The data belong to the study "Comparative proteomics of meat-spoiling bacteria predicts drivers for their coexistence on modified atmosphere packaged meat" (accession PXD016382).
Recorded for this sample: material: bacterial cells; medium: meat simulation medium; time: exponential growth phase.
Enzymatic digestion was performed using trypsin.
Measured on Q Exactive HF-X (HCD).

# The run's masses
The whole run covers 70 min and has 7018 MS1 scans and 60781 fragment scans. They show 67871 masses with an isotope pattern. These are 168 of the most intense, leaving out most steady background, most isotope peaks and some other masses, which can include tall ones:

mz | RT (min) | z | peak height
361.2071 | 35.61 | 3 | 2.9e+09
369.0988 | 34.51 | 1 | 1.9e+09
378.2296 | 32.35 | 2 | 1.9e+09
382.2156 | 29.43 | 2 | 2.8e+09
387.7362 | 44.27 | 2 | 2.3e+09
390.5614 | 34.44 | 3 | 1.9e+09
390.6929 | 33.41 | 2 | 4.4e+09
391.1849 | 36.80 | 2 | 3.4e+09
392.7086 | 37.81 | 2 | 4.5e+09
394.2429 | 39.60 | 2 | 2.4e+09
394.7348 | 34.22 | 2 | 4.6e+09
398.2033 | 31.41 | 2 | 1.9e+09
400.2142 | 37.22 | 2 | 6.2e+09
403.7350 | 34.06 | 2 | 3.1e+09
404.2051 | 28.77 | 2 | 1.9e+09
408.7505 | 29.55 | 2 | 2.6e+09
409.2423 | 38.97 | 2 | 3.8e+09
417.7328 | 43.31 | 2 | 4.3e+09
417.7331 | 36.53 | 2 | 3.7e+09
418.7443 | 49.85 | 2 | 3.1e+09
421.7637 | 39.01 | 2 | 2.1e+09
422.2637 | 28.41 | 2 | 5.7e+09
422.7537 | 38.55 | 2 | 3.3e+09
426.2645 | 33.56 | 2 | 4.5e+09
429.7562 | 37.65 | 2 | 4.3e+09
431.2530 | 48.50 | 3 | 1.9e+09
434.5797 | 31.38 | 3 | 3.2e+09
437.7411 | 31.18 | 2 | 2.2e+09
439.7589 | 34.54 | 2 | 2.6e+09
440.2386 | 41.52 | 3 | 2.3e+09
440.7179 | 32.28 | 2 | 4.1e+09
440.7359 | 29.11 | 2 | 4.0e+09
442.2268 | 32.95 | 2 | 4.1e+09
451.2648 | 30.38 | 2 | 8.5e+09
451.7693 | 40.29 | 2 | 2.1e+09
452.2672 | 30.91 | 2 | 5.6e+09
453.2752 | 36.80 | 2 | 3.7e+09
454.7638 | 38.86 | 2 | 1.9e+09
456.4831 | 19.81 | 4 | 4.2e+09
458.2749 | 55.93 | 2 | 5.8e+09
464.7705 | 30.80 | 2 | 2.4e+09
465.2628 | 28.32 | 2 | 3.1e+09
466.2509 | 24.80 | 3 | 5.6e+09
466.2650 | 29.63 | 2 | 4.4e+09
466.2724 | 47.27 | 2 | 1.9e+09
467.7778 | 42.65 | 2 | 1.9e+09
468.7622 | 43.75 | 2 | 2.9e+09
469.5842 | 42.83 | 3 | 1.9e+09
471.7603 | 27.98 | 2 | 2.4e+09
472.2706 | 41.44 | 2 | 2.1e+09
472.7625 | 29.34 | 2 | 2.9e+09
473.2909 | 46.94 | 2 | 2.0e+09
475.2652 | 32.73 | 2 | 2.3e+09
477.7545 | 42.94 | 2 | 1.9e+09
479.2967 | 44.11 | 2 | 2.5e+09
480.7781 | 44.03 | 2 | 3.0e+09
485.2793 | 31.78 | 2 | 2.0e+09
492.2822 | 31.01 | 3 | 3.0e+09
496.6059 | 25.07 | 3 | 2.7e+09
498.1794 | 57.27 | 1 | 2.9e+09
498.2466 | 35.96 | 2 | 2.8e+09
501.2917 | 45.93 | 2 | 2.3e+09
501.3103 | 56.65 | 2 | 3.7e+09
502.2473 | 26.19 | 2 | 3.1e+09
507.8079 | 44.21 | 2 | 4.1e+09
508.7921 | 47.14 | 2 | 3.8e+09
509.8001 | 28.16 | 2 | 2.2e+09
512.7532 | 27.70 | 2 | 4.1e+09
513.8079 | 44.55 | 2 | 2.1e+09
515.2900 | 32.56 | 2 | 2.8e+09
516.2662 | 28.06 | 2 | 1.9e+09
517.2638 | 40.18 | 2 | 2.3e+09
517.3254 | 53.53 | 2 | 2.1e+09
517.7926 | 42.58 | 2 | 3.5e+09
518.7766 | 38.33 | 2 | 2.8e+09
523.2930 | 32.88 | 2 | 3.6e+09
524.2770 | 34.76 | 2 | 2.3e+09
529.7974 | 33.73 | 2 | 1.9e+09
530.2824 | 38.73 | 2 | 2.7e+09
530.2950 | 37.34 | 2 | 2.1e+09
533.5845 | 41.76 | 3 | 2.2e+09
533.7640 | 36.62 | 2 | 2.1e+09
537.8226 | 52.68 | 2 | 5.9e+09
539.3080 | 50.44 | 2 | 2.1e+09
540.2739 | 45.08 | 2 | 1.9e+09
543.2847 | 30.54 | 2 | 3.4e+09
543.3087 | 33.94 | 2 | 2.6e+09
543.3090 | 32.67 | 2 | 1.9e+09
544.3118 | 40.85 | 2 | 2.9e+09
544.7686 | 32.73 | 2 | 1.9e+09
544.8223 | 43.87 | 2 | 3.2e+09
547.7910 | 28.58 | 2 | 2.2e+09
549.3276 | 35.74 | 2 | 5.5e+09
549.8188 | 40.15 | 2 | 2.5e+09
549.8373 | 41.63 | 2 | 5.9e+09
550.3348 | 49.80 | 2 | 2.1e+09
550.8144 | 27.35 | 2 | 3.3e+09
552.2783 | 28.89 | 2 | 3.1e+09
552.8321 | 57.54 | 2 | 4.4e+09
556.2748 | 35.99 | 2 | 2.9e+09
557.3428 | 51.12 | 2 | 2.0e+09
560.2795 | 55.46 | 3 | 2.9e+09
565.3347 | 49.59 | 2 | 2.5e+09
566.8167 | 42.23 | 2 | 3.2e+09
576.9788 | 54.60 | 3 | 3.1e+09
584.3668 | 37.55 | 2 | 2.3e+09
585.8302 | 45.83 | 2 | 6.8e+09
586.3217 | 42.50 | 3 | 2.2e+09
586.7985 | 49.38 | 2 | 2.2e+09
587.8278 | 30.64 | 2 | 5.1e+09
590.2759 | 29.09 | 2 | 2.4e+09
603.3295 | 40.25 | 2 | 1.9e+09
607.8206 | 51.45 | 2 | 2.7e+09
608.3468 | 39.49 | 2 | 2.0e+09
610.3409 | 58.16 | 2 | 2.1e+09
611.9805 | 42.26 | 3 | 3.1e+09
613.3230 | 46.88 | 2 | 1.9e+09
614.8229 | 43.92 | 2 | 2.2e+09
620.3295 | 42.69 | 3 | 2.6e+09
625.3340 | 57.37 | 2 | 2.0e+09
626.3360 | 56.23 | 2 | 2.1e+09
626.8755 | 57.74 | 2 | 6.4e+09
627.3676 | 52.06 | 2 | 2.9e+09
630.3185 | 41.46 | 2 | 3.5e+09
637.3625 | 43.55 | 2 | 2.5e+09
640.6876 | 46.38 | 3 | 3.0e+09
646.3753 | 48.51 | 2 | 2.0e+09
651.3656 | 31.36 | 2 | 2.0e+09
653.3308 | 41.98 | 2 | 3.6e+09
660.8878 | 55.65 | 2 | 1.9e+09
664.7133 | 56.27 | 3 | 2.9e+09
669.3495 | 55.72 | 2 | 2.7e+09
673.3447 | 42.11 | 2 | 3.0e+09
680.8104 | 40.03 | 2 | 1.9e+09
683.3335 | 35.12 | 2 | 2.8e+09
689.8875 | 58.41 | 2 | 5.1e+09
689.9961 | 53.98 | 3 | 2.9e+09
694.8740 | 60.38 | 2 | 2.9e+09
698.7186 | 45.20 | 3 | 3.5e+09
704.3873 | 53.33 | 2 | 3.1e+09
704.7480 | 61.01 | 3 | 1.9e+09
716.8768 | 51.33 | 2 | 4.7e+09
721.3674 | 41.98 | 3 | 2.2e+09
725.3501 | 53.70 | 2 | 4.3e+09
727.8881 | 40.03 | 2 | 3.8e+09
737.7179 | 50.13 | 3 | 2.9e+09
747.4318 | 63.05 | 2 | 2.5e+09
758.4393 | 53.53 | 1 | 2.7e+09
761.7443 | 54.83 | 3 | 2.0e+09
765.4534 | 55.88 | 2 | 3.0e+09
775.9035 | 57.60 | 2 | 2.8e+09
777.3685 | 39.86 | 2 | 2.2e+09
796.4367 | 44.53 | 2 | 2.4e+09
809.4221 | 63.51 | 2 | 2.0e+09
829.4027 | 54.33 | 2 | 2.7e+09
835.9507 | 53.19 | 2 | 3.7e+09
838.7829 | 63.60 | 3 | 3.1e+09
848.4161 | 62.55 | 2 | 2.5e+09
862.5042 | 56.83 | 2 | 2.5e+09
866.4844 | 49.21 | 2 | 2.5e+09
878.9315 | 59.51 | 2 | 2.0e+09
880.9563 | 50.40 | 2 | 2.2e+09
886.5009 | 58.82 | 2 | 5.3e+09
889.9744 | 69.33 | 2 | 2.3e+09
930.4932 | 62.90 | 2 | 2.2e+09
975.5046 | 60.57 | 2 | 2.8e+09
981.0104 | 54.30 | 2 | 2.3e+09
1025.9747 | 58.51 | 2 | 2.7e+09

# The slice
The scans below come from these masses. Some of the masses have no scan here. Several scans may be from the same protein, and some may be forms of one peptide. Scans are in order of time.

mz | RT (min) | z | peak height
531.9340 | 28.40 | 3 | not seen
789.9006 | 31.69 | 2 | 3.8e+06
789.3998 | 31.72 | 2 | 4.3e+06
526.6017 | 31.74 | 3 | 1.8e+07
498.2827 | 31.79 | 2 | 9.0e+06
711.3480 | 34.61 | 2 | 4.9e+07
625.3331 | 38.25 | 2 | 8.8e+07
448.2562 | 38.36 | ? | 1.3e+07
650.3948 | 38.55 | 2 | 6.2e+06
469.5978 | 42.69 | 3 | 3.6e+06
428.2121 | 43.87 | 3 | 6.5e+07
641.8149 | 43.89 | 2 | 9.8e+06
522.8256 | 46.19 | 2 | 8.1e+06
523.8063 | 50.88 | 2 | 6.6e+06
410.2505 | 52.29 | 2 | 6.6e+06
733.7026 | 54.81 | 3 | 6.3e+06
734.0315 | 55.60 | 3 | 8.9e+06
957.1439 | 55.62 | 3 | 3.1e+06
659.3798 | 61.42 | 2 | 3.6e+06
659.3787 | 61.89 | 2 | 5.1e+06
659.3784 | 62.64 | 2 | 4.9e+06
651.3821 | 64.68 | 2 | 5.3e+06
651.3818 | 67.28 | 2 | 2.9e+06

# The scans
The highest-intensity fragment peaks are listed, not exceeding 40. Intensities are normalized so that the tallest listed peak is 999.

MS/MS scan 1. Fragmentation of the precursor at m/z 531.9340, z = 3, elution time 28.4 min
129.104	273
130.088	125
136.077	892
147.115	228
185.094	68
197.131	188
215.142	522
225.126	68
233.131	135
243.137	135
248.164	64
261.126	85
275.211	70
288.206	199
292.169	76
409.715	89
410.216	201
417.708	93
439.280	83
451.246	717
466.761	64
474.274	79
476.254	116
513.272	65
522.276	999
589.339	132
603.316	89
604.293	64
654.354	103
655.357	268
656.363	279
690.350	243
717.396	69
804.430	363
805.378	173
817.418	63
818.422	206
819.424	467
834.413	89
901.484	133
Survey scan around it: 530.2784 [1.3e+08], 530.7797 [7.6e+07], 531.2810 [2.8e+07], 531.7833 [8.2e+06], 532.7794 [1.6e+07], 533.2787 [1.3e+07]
Assignments:
| m/z | ion |
|---|---|
| 288.21 | y(2) |
| 474.27 | y(4) |
| 603.32 | y(5) |
| 690.35 | y(6) |
| 604.29 | b(5) |
| 805.38 | b(7) |
Peptide call: RVM[Oxidation]SNSNVSEADIR 90%
Probably co-isolated: YPSQLSGGQK, charge 2, m/z 532.78; its peaks: y(1) 147.12, b(2) 261.13, y(5) 476.25, y(6) 589.34, y(7) 717.40, y(8) 804.43, y(9) 901.48

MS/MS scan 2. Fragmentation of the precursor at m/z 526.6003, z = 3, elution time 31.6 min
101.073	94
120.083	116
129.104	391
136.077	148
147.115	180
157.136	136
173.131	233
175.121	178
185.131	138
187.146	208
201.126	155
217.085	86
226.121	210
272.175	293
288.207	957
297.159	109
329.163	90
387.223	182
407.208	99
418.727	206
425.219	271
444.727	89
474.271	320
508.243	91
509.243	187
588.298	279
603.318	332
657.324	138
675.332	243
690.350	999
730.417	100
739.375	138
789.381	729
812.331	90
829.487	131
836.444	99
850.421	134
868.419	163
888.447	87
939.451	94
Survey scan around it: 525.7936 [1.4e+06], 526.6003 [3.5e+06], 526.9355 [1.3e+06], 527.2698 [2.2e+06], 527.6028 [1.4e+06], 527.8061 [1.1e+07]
Relative to scan 1, the neutral mass is about 16.00 Da lighter. Recurring here: scan 1's y(2), y(4), y(5) and y(6). Shifted by that mass: that scan's b(5) to 588.30, b(7) to 789.38.
Assignments:
| m/z | ion |
|---|---|
| 175.12 | y(1) |
| 288.21 | y(2) |
| 474.27 | y(4) |
| 603.32 | y(5) |
| 690.35 | y(6) |
| 387.22 | b(3) |
| 588.30 | b(5) |
| 675.33 | b(6) |
| 789.38 | b(7) |
| 888.45 | b(8) |
| 444.73 | b(8)++ |
| 120.08 | b(2)-NH3++ |
| 657.32 | b(6)-H2O |
| 329.16 | b(6)-H2O++ |
| 217.09 | SE internal |
Peptide call: RVMSNSNVSEADIR 99%

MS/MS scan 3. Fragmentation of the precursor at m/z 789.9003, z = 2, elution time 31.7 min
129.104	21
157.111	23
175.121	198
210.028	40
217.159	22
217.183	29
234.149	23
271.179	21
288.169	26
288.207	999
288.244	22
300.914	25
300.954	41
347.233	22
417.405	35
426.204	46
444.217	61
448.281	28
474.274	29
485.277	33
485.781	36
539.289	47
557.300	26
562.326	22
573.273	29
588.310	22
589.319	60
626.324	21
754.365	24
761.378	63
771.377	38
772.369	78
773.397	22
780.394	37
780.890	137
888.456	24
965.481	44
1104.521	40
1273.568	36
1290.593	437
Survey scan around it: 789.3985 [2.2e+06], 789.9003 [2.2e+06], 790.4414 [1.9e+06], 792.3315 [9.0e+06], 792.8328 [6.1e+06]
Assignments:
| m/z | ion |
|---|---|
| 175.12 | y(1) |
| 288.21 | y(2) |
| 474.27 | y(4) |
| 1104.52 | b(10) |
| 1290.59 | b(12) |
| 157.11 | y(1)-H2O |
| 271.18 | y(2)-NH3 |
| 1273.57 | b(12)-NH3 |
| 780.39 | p-H2O++ |
| 780.89 | p-NH3++ |
Peptide call: RVMSNSNVSEADIR isolated at M+1 60%

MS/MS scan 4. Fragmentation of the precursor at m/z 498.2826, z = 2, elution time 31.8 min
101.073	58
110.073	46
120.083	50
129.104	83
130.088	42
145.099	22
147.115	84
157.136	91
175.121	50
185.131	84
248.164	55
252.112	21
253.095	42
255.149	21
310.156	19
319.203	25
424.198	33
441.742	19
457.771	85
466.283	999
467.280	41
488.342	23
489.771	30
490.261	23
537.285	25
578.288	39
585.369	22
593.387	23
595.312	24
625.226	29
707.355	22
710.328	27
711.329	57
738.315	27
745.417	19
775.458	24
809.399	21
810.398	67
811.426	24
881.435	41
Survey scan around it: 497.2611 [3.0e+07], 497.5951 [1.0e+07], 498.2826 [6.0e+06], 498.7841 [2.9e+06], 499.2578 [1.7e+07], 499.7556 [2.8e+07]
Assignments: no ion series assigned
Peptide call: none found

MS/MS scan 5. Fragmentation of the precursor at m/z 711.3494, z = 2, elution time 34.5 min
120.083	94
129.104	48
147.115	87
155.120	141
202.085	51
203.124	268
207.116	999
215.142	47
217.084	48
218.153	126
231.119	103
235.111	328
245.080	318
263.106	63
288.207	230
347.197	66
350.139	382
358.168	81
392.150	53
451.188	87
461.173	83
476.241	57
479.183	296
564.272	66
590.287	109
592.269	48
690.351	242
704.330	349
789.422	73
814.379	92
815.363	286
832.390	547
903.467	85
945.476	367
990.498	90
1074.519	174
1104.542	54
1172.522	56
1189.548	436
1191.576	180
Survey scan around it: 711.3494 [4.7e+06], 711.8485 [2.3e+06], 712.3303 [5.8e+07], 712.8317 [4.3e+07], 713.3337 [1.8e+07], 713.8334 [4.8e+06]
Assignments:
| m/z | ion |
|---|---|
| 288.21 | y(2) |
| 690.35 | y(6) |
| 789.42 | y(7) |
| 903.47 | y(8) |
| 990.50 | y(9) |
| 1104.54 | y(10) |
| 1191.58 | y(11) |
| 231.12 | b(2) |
| 203.12 | a(2) |
Peptide call: VMSNSNVSEADIR 99%
Probably co-isolated: SFDEIQNNEEAK, charge 2, m/z 712.33; its peaks: y(1) 147.12, y(2) 218.15, b(2) 235.11, y(3) 347.20, b(3) 350.14, y(4) 476.24, b(4) 479.18, y(5) 590.29, b(5) 592.27, y(6) 704.33, y(7) 832.39, y(8) 945.48, y(9) 1074.52, y(10) 1189.55

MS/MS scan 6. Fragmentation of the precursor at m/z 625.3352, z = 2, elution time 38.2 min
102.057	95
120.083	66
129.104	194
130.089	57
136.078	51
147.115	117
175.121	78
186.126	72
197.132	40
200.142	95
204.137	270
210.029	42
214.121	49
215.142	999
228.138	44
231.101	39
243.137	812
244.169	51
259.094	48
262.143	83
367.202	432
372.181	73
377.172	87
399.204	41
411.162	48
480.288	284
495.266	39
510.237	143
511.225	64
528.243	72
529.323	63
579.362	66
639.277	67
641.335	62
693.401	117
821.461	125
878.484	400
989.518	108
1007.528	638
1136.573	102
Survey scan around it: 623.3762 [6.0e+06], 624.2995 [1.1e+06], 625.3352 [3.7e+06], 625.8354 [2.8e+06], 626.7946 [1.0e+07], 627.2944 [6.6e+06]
Assignments:
| m/z | ion |
|---|---|
| 147.12 | y(1) |
| 204.14 | y(2) |
| 367.20 | y(3) |
| 480.29 | y(4) |
| 579.36 | y(5) |
| 693.40 | y(6) |
| 821.46 | y(8) |
| 878.48 | y(9) |
| 1007.53 | y(10) |
| 1136.57 | y(11) |
| 243.14 | b(2) |
| 372.18 | b(3) |
| 129.10 | y(1)-H2O |
| 130.09 | y(1)-NH3 |
| 186.13 | y(2)-H2O |
| 989.52 | y(10)-H2O |
| 495.27 | y(10)-H2O++ |
| 215.14 | a(2) |
| 214.12 | NV internal |
| 231.10 | EE-CO internal |
| 259.09 | EE internal |
| 102.06 | imm(E) |
| 136.08 | imm(Y) |
Peptide call: LEEGGANVIYGK 99%

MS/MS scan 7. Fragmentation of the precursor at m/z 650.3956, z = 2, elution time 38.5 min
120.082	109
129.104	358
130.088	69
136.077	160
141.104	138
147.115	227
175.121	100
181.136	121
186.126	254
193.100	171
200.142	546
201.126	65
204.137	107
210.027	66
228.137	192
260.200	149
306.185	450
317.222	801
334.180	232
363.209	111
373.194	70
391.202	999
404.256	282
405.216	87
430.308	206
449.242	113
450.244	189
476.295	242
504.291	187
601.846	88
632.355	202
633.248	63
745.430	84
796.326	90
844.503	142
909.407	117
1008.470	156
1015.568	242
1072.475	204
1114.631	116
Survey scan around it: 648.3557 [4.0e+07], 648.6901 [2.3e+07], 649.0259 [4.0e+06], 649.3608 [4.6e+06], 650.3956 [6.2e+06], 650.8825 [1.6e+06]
Assignments:
| m/z | ion |
|---|---|
| 147.12 | y(1) |
| 504.29 | y(4) |
| 632.36 | y(5) |
| 1015.57 | y(9) |
| 129.10 | y(1)-H2O |
| 130.09 | y(1)-NH3 |
Peptide call: KRGVQVQM[Oxidation]IPK 65%

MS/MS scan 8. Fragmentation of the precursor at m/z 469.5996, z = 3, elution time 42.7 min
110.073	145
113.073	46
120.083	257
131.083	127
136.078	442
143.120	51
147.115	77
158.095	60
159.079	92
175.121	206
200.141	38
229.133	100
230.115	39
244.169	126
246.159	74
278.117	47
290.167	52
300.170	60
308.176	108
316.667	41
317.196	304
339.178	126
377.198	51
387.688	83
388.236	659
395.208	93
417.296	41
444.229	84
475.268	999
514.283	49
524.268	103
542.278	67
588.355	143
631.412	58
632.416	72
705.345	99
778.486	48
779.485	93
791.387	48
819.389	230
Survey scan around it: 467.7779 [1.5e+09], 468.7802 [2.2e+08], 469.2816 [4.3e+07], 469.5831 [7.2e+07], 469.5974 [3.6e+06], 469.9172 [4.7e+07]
Assignments:
| m/z | ion |
|---|---|
| 147.12 | y(1) |
| 244.17 | y(2) |
| 308.18 | b(3) |
| 395.21 | b(4) |
| 290.17 | b(6)++ |
| 475.27 | b(9)++ |
| 377.20 | b(4)-H2O |
| 524.27 | b(10)-NH3++ |
| 110.07 | imm(H) |
Peptide call: VHASLAQELDVPK 90%
Probably co-isolated: GIHSFYNLSAAAR, charge 3, m/z 469.58; its peaks: y(1) 175.12, y(2) 246.16, y(3) 317.20, y(4) 388.24, b(5) 542.28, y(6) 588.36, b(6) 705.35, b(7) 819.39

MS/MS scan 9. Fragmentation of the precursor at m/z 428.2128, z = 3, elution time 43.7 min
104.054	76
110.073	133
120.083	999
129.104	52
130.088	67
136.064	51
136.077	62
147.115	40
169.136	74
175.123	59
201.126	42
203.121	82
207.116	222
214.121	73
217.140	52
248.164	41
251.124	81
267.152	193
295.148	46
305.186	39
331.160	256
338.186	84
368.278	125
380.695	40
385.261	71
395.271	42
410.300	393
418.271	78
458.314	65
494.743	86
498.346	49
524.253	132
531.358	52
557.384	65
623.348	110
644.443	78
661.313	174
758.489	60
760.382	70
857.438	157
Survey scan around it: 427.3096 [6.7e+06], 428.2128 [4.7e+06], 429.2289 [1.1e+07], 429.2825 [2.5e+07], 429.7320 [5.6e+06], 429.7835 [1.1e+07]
Assignments:
| m/z | ion |
|---|---|
| 175.12 | y(1) |
| 338.19 | y(2) |
| 524.25 | y(4) |
| 661.31 | y(5) |
| 331.16 | y(5)++ |
| 760.38 | y(6) |
| 380.70 | y(6)++ |
| 857.44 | y(7) |
| 494.74 | y(8)++ |
| 295.15 | b(2) |
| 267.15 | a(2) |
| 104.05 | imm(M) |
| 110.07 | imm(H) |
| 120.08 | imm(F) |
| 136.08 | imm(Y) |
Peptide call: FFMPVHGEYR 99%

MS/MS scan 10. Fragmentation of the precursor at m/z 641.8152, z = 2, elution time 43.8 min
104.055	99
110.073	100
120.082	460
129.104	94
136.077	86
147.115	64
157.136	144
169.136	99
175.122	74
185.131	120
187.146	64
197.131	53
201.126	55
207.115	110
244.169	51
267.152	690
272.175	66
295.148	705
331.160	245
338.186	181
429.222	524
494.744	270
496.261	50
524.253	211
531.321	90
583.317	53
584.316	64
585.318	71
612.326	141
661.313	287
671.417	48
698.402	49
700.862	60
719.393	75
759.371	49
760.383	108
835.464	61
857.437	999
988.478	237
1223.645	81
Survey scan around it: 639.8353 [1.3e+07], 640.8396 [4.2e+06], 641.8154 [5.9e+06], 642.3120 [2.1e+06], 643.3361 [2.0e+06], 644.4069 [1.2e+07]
The same neutral mass as scan 9, at another charge and at about the same time. The peaks in common include that scan's y(1), y(2), y(4), y(5), y(5)++, y(6), y(7) and y(8)++.
Assignments:
| m/z | ion |
|---|---|
| 175.12 | y(1) |
| 338.19 | y(2) |
| 524.25 | y(4) |
| 661.31 | y(5) |
| 331.16 | y(5)++ |
| 760.38 | y(6) |
| 857.44 | y(7) |
| 429.22 | y(7)++ |
| 988.48 | y(8) |
| 494.74 | y(8)++ |
| 295.15 | b(2) |
| 759.37 | b(6) |
| 267.15 | a(2) |
| 169.14 | PV-CO internal |
| 197.13 | PV internal |
| 104.06 | imm(M) |
| 110.07 | imm(H) |
| 120.08 | imm(F) |
| 136.08 | imm(Y) |
Peptide call: FFMPVHGEYR 99%

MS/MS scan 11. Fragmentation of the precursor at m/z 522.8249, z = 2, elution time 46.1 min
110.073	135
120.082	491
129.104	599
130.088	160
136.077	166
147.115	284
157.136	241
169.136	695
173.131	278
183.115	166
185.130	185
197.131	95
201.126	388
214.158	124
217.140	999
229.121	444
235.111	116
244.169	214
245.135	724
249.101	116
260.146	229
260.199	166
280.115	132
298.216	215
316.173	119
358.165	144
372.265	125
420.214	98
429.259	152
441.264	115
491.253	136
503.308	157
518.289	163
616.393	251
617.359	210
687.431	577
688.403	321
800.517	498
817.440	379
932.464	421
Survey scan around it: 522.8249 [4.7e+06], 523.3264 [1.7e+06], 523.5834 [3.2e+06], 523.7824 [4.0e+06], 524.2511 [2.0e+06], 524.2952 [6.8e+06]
Assignments:
| m/z | ion |
|---|---|
| 147.12 | y(1) |
| 244.17 | y(2) |
| 372.27 | y(3) |
| 503.31 | y(4) |
| 616.39 | y(5) |
| 687.43 | y(6) |
| 800.52 | y(7) |
| 245.14 | b(2) |
| 429.26 | b(4) |
| 129.10 | y(1)-H2O |
| 130.09 | y(1)-NH3 |
| 217.14 | a(2) |
| 298.22 | IAL internal |
| 316.17 | MIA internal |
Peptide call: LMIALMKPK 99%

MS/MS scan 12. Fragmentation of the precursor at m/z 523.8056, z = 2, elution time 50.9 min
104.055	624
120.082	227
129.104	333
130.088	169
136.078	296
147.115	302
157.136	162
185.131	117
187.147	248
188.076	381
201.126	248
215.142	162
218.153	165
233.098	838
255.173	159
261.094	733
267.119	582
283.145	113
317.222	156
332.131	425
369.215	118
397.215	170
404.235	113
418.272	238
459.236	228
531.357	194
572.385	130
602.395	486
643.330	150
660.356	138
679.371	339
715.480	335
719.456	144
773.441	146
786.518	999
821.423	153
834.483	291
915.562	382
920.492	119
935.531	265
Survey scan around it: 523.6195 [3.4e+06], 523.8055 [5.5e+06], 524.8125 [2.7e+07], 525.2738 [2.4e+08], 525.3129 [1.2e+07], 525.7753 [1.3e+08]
Assignments:
| m/z | ion |
|---|---|
| 147.12 | y(1) |
| 317.22 | y(3) |
| 418.27 | y(4) |
| 531.36 | y(5) |
| 602.40 | y(6) |
| 715.48 | y(7) |
| 786.52 | y(8) |
| 915.56 | y(9) |
| 261.09 | b(2) |
| 332.13 | b(3) |
| 129.10 | y(1)-H2O |
| 130.09 | y(1)-NH3 |
| 233.10 | a(2) |
| 157.14 | AL-CO internal |
| 185.13 | AL internal |
| 187.15 | LT-CO internal |
| 215.14 | LT internal |
| 104.06 | imm(M) |
Peptide call: MEALALTGIK 75%

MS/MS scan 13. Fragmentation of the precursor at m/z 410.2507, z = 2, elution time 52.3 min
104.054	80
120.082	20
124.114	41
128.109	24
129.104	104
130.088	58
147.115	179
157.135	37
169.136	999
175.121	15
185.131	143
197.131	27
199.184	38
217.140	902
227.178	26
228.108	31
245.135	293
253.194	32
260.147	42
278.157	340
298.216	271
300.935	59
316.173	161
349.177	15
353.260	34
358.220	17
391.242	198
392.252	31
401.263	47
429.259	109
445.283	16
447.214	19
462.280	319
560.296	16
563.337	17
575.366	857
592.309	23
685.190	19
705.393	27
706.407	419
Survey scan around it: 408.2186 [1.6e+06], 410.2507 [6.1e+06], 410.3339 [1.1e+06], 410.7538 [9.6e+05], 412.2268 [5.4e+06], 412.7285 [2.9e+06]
Against scan 11, this peptide measures about 225.15 Da lighter. Shared peaks include that scan's b(2), b(4) and y(1). Moved by the same mass: that scan's y(4) to 278.16 (y(2) here), y(5) to 391.24 (y(3) here), y(6) to 462.28 (y(4) here), y(7) to 575.37 (y(5) here).
Assignments:
| m/z | ion |
|---|---|
| 147.12 | y(1) |
| 278.16 | y(2) |
| 391.24 | y(3) |
| 462.28 | y(4) |
| 575.37 | y(5) |
| 706.41 | y(6) |
| 245.14 | b(2) |
| 358.22 | b(3) |
| 429.26 | b(4) |
| 129.10 | y(1)-H2O |
| 130.09 | y(1)-NH3 |
| 260.15 | y(2)-H2O |
| 217.14 | a(2) |
| 401.26 | a(4) |
| 157.14 | IA-CO internal |
| 185.13 | IA internal |
| 298.22 | IAL internal |
| 316.17 | MIA internal |
| 104.05 | imm(M) |
Peptide call: LMIALMK 99%

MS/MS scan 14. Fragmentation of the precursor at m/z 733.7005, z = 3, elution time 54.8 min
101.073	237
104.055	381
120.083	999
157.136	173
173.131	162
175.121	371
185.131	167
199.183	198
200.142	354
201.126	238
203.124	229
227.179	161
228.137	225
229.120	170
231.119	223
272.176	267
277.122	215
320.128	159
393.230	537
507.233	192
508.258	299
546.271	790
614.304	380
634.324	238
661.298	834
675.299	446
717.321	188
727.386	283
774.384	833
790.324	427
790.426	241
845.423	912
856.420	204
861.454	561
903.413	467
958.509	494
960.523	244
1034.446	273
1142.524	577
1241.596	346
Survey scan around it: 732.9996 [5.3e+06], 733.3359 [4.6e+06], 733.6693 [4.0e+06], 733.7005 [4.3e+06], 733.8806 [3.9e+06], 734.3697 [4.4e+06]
Assignments:
| m/z | ion |
|---|---|
| 175.12 | y(1) |
| 546.27 | y(5) |
| 661.30 | y(6) |
| 774.38 | y(7) |
| 845.42 | y(8) |
| 958.51 | y(9) |
| 614.30 | b(5) |
| 727.39 | b(6) |
| 1142.52 | b(10) |
| 1241.60 | b(11) |
| 157.14 | LA-CO internal |
| 185.13 | LA internal |
| 199.18 | IL-CO internal |
| 201.13 | LD-CO internal |
| 227.18 | IL internal |
| 229.12 | LD internal |
| 120.08 | imm(F) |
Peptide call: DHTFILENGDVLALDGENAR 99%

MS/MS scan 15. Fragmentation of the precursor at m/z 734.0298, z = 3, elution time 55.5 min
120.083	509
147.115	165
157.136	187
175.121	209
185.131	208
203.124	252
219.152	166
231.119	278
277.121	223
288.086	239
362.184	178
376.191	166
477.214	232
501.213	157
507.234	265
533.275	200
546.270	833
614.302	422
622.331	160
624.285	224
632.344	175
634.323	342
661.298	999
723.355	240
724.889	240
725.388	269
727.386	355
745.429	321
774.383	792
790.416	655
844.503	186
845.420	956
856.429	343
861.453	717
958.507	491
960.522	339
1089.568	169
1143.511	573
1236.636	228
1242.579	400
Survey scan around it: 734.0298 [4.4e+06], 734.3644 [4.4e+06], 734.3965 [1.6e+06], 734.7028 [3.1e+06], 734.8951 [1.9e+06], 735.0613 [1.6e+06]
Compared with scan 14, the neutral mass is about 0.99 Da heavier. Recurring here: that scan's b(5), b(6), y(1), y(5), y(6), y(7), y(8) and y(9). Moved by the same mass: that scan's b(10) to 1143.51, b(11) to 1242.58.
Assignments:
| m/z | ion |
|---|---|
| 175.12 | y(1) |
| 546.27 | y(5) |
| 661.30 | y(6) |
| 774.38 | y(7) |
| 845.42 | y(8) |
| 958.51 | y(9) |
| 501.21 | b(4) |
| 614.30 | b(5) |
| 727.39 | b(6) |
| 856.43 | b(7) |
| 1143.51 | b(10) |
| 1242.58 | b(11) |
| 157.14 | LA-CO internal |
| 185.13 | LA internal |
| 288.09 | N[Deamidated]GD internal |
| 120.08 | imm(F) |
Peptide call: DHTFILEN[Deamidated]GDVLALDGENAR 95%

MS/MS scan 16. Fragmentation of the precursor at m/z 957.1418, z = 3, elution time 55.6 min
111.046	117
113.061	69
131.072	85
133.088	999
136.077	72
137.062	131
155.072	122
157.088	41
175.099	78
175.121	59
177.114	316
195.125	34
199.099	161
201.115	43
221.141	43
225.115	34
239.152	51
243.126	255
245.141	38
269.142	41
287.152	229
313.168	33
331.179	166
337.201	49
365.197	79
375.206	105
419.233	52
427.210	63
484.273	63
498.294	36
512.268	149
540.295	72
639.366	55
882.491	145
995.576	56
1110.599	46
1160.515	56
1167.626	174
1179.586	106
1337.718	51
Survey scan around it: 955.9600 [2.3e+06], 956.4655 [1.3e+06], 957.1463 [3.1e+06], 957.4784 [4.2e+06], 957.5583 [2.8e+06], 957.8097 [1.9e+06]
Assignments:
| m/z | ion |
|---|---|
| 175.12 | y(1) |
| 427.21 | y(3) |
| 540.30 | y(4) |
| 639.37 | y(5) |
| 882.49 | y(8) |
| 995.58 | y(9) |
| 498.29 | y(9)++ |
| 1110.60 | y(10) |
| 1167.63 | y(11) |
| 1179.59 | y(23)++ |
| 365.20 | b(4) |
| 512.27 | b(5) |
| 1160.52 | b(11) |
| 337.20 | a(4) |
| 484.27 | a(5) |
| 136.08 | imm(Y) |
Peptide call: VAGHFPGDDTYIDGSGIGDIGSVVLHDR 90%

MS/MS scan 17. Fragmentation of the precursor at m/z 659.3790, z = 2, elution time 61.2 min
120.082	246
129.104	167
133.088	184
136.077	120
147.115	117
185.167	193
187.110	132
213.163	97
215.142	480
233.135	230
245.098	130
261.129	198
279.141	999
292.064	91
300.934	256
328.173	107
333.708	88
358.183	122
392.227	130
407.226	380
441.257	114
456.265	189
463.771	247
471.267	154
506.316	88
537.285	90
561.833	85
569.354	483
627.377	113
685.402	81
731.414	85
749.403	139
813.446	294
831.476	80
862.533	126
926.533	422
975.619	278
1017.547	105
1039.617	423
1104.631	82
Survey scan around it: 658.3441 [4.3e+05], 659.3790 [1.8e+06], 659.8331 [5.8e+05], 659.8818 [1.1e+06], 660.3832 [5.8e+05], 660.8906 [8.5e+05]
Assignments:
| m/z | ion |
|---|---|
| 279.14 | y(2) |
| 392.23 | y(3) |
| 749.40 | y(6) |
| 456.27 | b(4) |
| 569.35 | b(5) |
| 333.71 | b(6)++ |
| 813.45 | b(7) |
| 407.23 | b(7)++ |
| 926.53 | b(8) |
| 463.77 | b(8)++ |
| 1039.62 | b(9) |
| 215.14 | y(2)-CH4SO |
| 261.13 | y(2)-H2O |
| 685.40 | y(6)-CH4SO |
| 862.53 | b(8)-CH4SO |
| 975.62 | b(9)-CH4SO |
| 627.38 | p-CH4SO++ |
| 185.17 | VL-CO internal |
| 213.16 | VL internal |
| 245.10 | PM[Oxidation] internal |
| 328.17 | PMV internal |
| 358.18 | LPM[Oxidation] internal |
| 441.26 | PMVL internal |
| 471.27 | LPM[Oxidation]L internal |
Peptide call: KPMVLPM[Oxidation]LIM[Oxidation]I 99%

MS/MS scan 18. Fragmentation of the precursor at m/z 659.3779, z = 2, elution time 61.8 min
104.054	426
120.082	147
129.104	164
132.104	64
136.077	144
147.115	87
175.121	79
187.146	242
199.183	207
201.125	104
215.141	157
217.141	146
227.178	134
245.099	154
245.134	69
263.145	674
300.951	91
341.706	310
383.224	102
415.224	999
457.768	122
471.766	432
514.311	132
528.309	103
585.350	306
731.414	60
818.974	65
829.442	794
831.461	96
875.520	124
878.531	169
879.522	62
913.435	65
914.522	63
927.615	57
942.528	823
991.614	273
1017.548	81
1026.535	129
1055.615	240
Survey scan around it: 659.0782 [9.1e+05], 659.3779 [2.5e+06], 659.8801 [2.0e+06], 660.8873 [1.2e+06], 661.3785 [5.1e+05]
Assignments:
| m/z | ion |
|---|---|
| 132.10 | y(1) |
| 263.15 | y(2) |
| 585.35 | b(5) |
| 341.71 | b(6)++ |
| 829.44 | b(7) |
| 415.22 | b(7)++ |
| 942.53 | b(8) |
| 471.77 | b(8)++ |
| 1055.62 | b(9) |
| 528.31 | b(9)++ |
| 245.13 | y(2)-H2O |
| 878.53 | b(8)-CH4SO |
| 991.61 | b(9)-CH4SO |
| 199.18 | LI-CO internal |
| 227.18 | LI internal |
| 245.10 | PM[Oxidation] internal |
| 104.05 | imm(M) |
Peptide call: KPM[Oxidation]VLPM[Oxidation]LIMI 98%

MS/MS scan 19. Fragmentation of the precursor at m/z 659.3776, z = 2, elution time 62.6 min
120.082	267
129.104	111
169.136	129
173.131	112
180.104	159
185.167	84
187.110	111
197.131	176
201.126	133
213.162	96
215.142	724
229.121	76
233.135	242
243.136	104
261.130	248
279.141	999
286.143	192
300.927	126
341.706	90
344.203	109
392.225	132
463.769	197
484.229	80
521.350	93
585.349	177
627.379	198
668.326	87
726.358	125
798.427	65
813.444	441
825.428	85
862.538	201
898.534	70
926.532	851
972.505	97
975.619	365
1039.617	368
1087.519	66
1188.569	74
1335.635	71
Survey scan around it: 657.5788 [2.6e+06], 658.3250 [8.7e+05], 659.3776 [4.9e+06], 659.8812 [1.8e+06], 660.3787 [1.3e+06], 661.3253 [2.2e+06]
The same precursor as scan 17. A modification may sit on another residue here, which would move the fragments between the two sites. The peaks in common include scan 17's b(7), b(8), b(8)++, b(9), y(2) and y(3).
Assignments:
| m/z | ion |
|---|---|
| 279.14 | y(2) |
| 392.23 | y(3) |
| 585.35 | b(5) |
| 341.71 | b(6)++ |
| 813.44 | b(7) |
| 926.53 | b(8) |
| 463.77 | b(8)++ |
| 1039.62 | b(9) |
| 215.14 | y(2)-CH4SO |
| 261.13 | y(2)-H2O |
| 521.35 | b(5)-CH4SO |
| 862.54 | b(8)-CH4SO |
| 975.62 | b(9)-CH4SO |
| 898.53 | a(8) |
| 627.38 | p-CH4SO++ |
| 185.17 | VL-CO internal |
| 213.16 | VL internal |
Peptide call: KPM[Oxidation]VLPMLIM[Oxidation]I 99%
Probably co-isolated: EIIDGIFTDFVELHGDR, charge 3, m/z 659.34; its peaks: b(2) 243.14, y(4) 484.23, y(6) 726.36, y(7) 825.43, y(8) 972.51

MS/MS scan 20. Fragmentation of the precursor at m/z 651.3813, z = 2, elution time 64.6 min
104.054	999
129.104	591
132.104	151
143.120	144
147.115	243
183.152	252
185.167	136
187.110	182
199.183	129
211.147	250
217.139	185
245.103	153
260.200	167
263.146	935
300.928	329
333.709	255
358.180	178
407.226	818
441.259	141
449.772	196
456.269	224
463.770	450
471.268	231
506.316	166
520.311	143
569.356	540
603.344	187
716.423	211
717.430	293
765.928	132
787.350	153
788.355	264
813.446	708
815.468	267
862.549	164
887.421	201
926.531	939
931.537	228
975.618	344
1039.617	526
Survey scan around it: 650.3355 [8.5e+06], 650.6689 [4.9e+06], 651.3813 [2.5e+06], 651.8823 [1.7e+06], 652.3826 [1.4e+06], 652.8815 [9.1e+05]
Compared with scan 19, this peptide measures about 15.99 Da lighter. Shared peaks include scan 19's b(7), b(8), b(8)++ and b(9). Shifted by that mass, divided by the ion's charge: that scan's b(5) to 569.36, b(6)++ to 333.71, y(2) to 263.15.
Assignments:
| m/z | ion |
|---|---|
| 132.10 | y(1) |
| 263.15 | y(2) |
| 456.27 | b(4) |
| 569.36 | b(5) |
| 333.71 | b(6)++ |
| 813.45 | b(7) |
| 407.23 | b(7)++ |
| 926.53 | b(8) |
| 463.77 | b(8)++ |
| 1039.62 | b(9) |
| 520.31 | b(9)++ |
| 975.62 | b(9)-CH4SO |
| 183.15 | LP-CO internal |
| 211.15 | LP internal |
| 441.26 | PMVL internal |
| 471.27 | LPM[Oxidation]L internal |
| 104.05 | imm(M) |
Peptide call: KPMVLPM[Oxidation]LIMI 99%

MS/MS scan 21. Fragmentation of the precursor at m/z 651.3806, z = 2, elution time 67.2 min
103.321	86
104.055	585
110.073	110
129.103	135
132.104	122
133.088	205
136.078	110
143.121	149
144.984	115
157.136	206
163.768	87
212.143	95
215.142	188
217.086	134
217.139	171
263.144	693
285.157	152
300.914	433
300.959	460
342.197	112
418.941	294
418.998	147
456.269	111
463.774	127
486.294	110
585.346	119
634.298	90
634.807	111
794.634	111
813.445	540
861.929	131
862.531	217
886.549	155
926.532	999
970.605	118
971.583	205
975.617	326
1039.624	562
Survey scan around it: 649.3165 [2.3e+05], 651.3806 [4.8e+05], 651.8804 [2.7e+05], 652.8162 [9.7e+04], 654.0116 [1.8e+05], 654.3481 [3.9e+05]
Same precursor as scan 20, but 3 min later. A modification may sit on another residue here, which would move the fragments between the two sites. Recurring here: that scan's b(7), b(8), b(8)++, b(9), y(1) and y(2).
Assignments:
| m/z | ion |
|---|---|
| 132.10 | y(1) |
| 263.14 | y(2) |
| 585.35 | b(5) |
| 813.45 | b(7) |
| 926.53 | b(8) |
| 463.77 | b(8)++ |
| 1039.62 | b(9) |
| 862.53 | b(8)-CH4SO |
| 975.62 | b(9)-CH4SO |
| 104.06 | imm(M) |
Peptide call: KPM[Oxidation]VLPMLIMI 70%; alternatively KPMVLPM[Oxidation]LIMI 30%
The doubt is over which residue is modified.

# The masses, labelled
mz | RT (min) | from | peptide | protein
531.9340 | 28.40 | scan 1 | RVM[Oxidation]SNSNVSEADIR | rnj
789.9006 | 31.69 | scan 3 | RVMSNSNVSEADIR isolated at M+1 (uncertain) | rnj, if the peptide is right
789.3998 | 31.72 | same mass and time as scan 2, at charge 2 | RVMSNSNVSEADIR | rnj
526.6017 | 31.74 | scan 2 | RVMSNSNVSEADIR | rnj
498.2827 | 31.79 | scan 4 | unknown | -
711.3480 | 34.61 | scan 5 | VMSNSNVSEADIR | rnj
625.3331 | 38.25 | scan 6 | LEEGGANVIYGK | rnj
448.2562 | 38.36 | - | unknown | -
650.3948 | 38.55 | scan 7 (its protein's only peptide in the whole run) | KRGVQVQM[Oxidation]IPK (uncertain) | rlmB, if the peptide is right (rests on one peptide)
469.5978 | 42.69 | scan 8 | VHASLAQELDVPK | rnj
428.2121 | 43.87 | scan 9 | FFMPVHGEYR | rnj
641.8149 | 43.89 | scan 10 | FFMPVHGEYR | rnj
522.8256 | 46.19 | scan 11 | LMIALMKPK | rnj
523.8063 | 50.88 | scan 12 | MEALALTGIK (uncertain) | -
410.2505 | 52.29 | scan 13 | LMIALMK | rnj
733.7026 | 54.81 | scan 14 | DHTFILENGDVLALDGENAR | rnj
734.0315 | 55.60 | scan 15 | DHTFILEN[Deamidated]GDVLALDGENAR | rnj
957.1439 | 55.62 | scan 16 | VAGHFPGDDTYIDGSGIGDIGSVVLHDR | rnj
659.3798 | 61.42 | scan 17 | KPMVLPM[Oxidation]LIM[Oxidation]I | rnj
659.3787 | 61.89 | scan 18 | KPM[Oxidation]VLPM[Oxidation]LIMI | rnj
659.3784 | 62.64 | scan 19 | KPM[Oxidation]VLPMLIM[Oxidation]I | rnj
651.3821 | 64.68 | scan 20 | KPMVLPM[Oxidation]LIMI | rnj
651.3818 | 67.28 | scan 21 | KPM[Oxidation]VLPMLIMI (site uncertain) | rnj

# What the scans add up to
- Scans 1, 2, 5, 6, 8, 9, 10, 11, 13, 14, 15, 16, 17, 18, 19, 20 and 21: 10 peptides of Ribonuclease J (rnj, A0AB35G180). These scans cover residues 353-364, 381-399, 403-463, 519-532 and 550-560 of its 560 residues. Scan 3 may belong here too.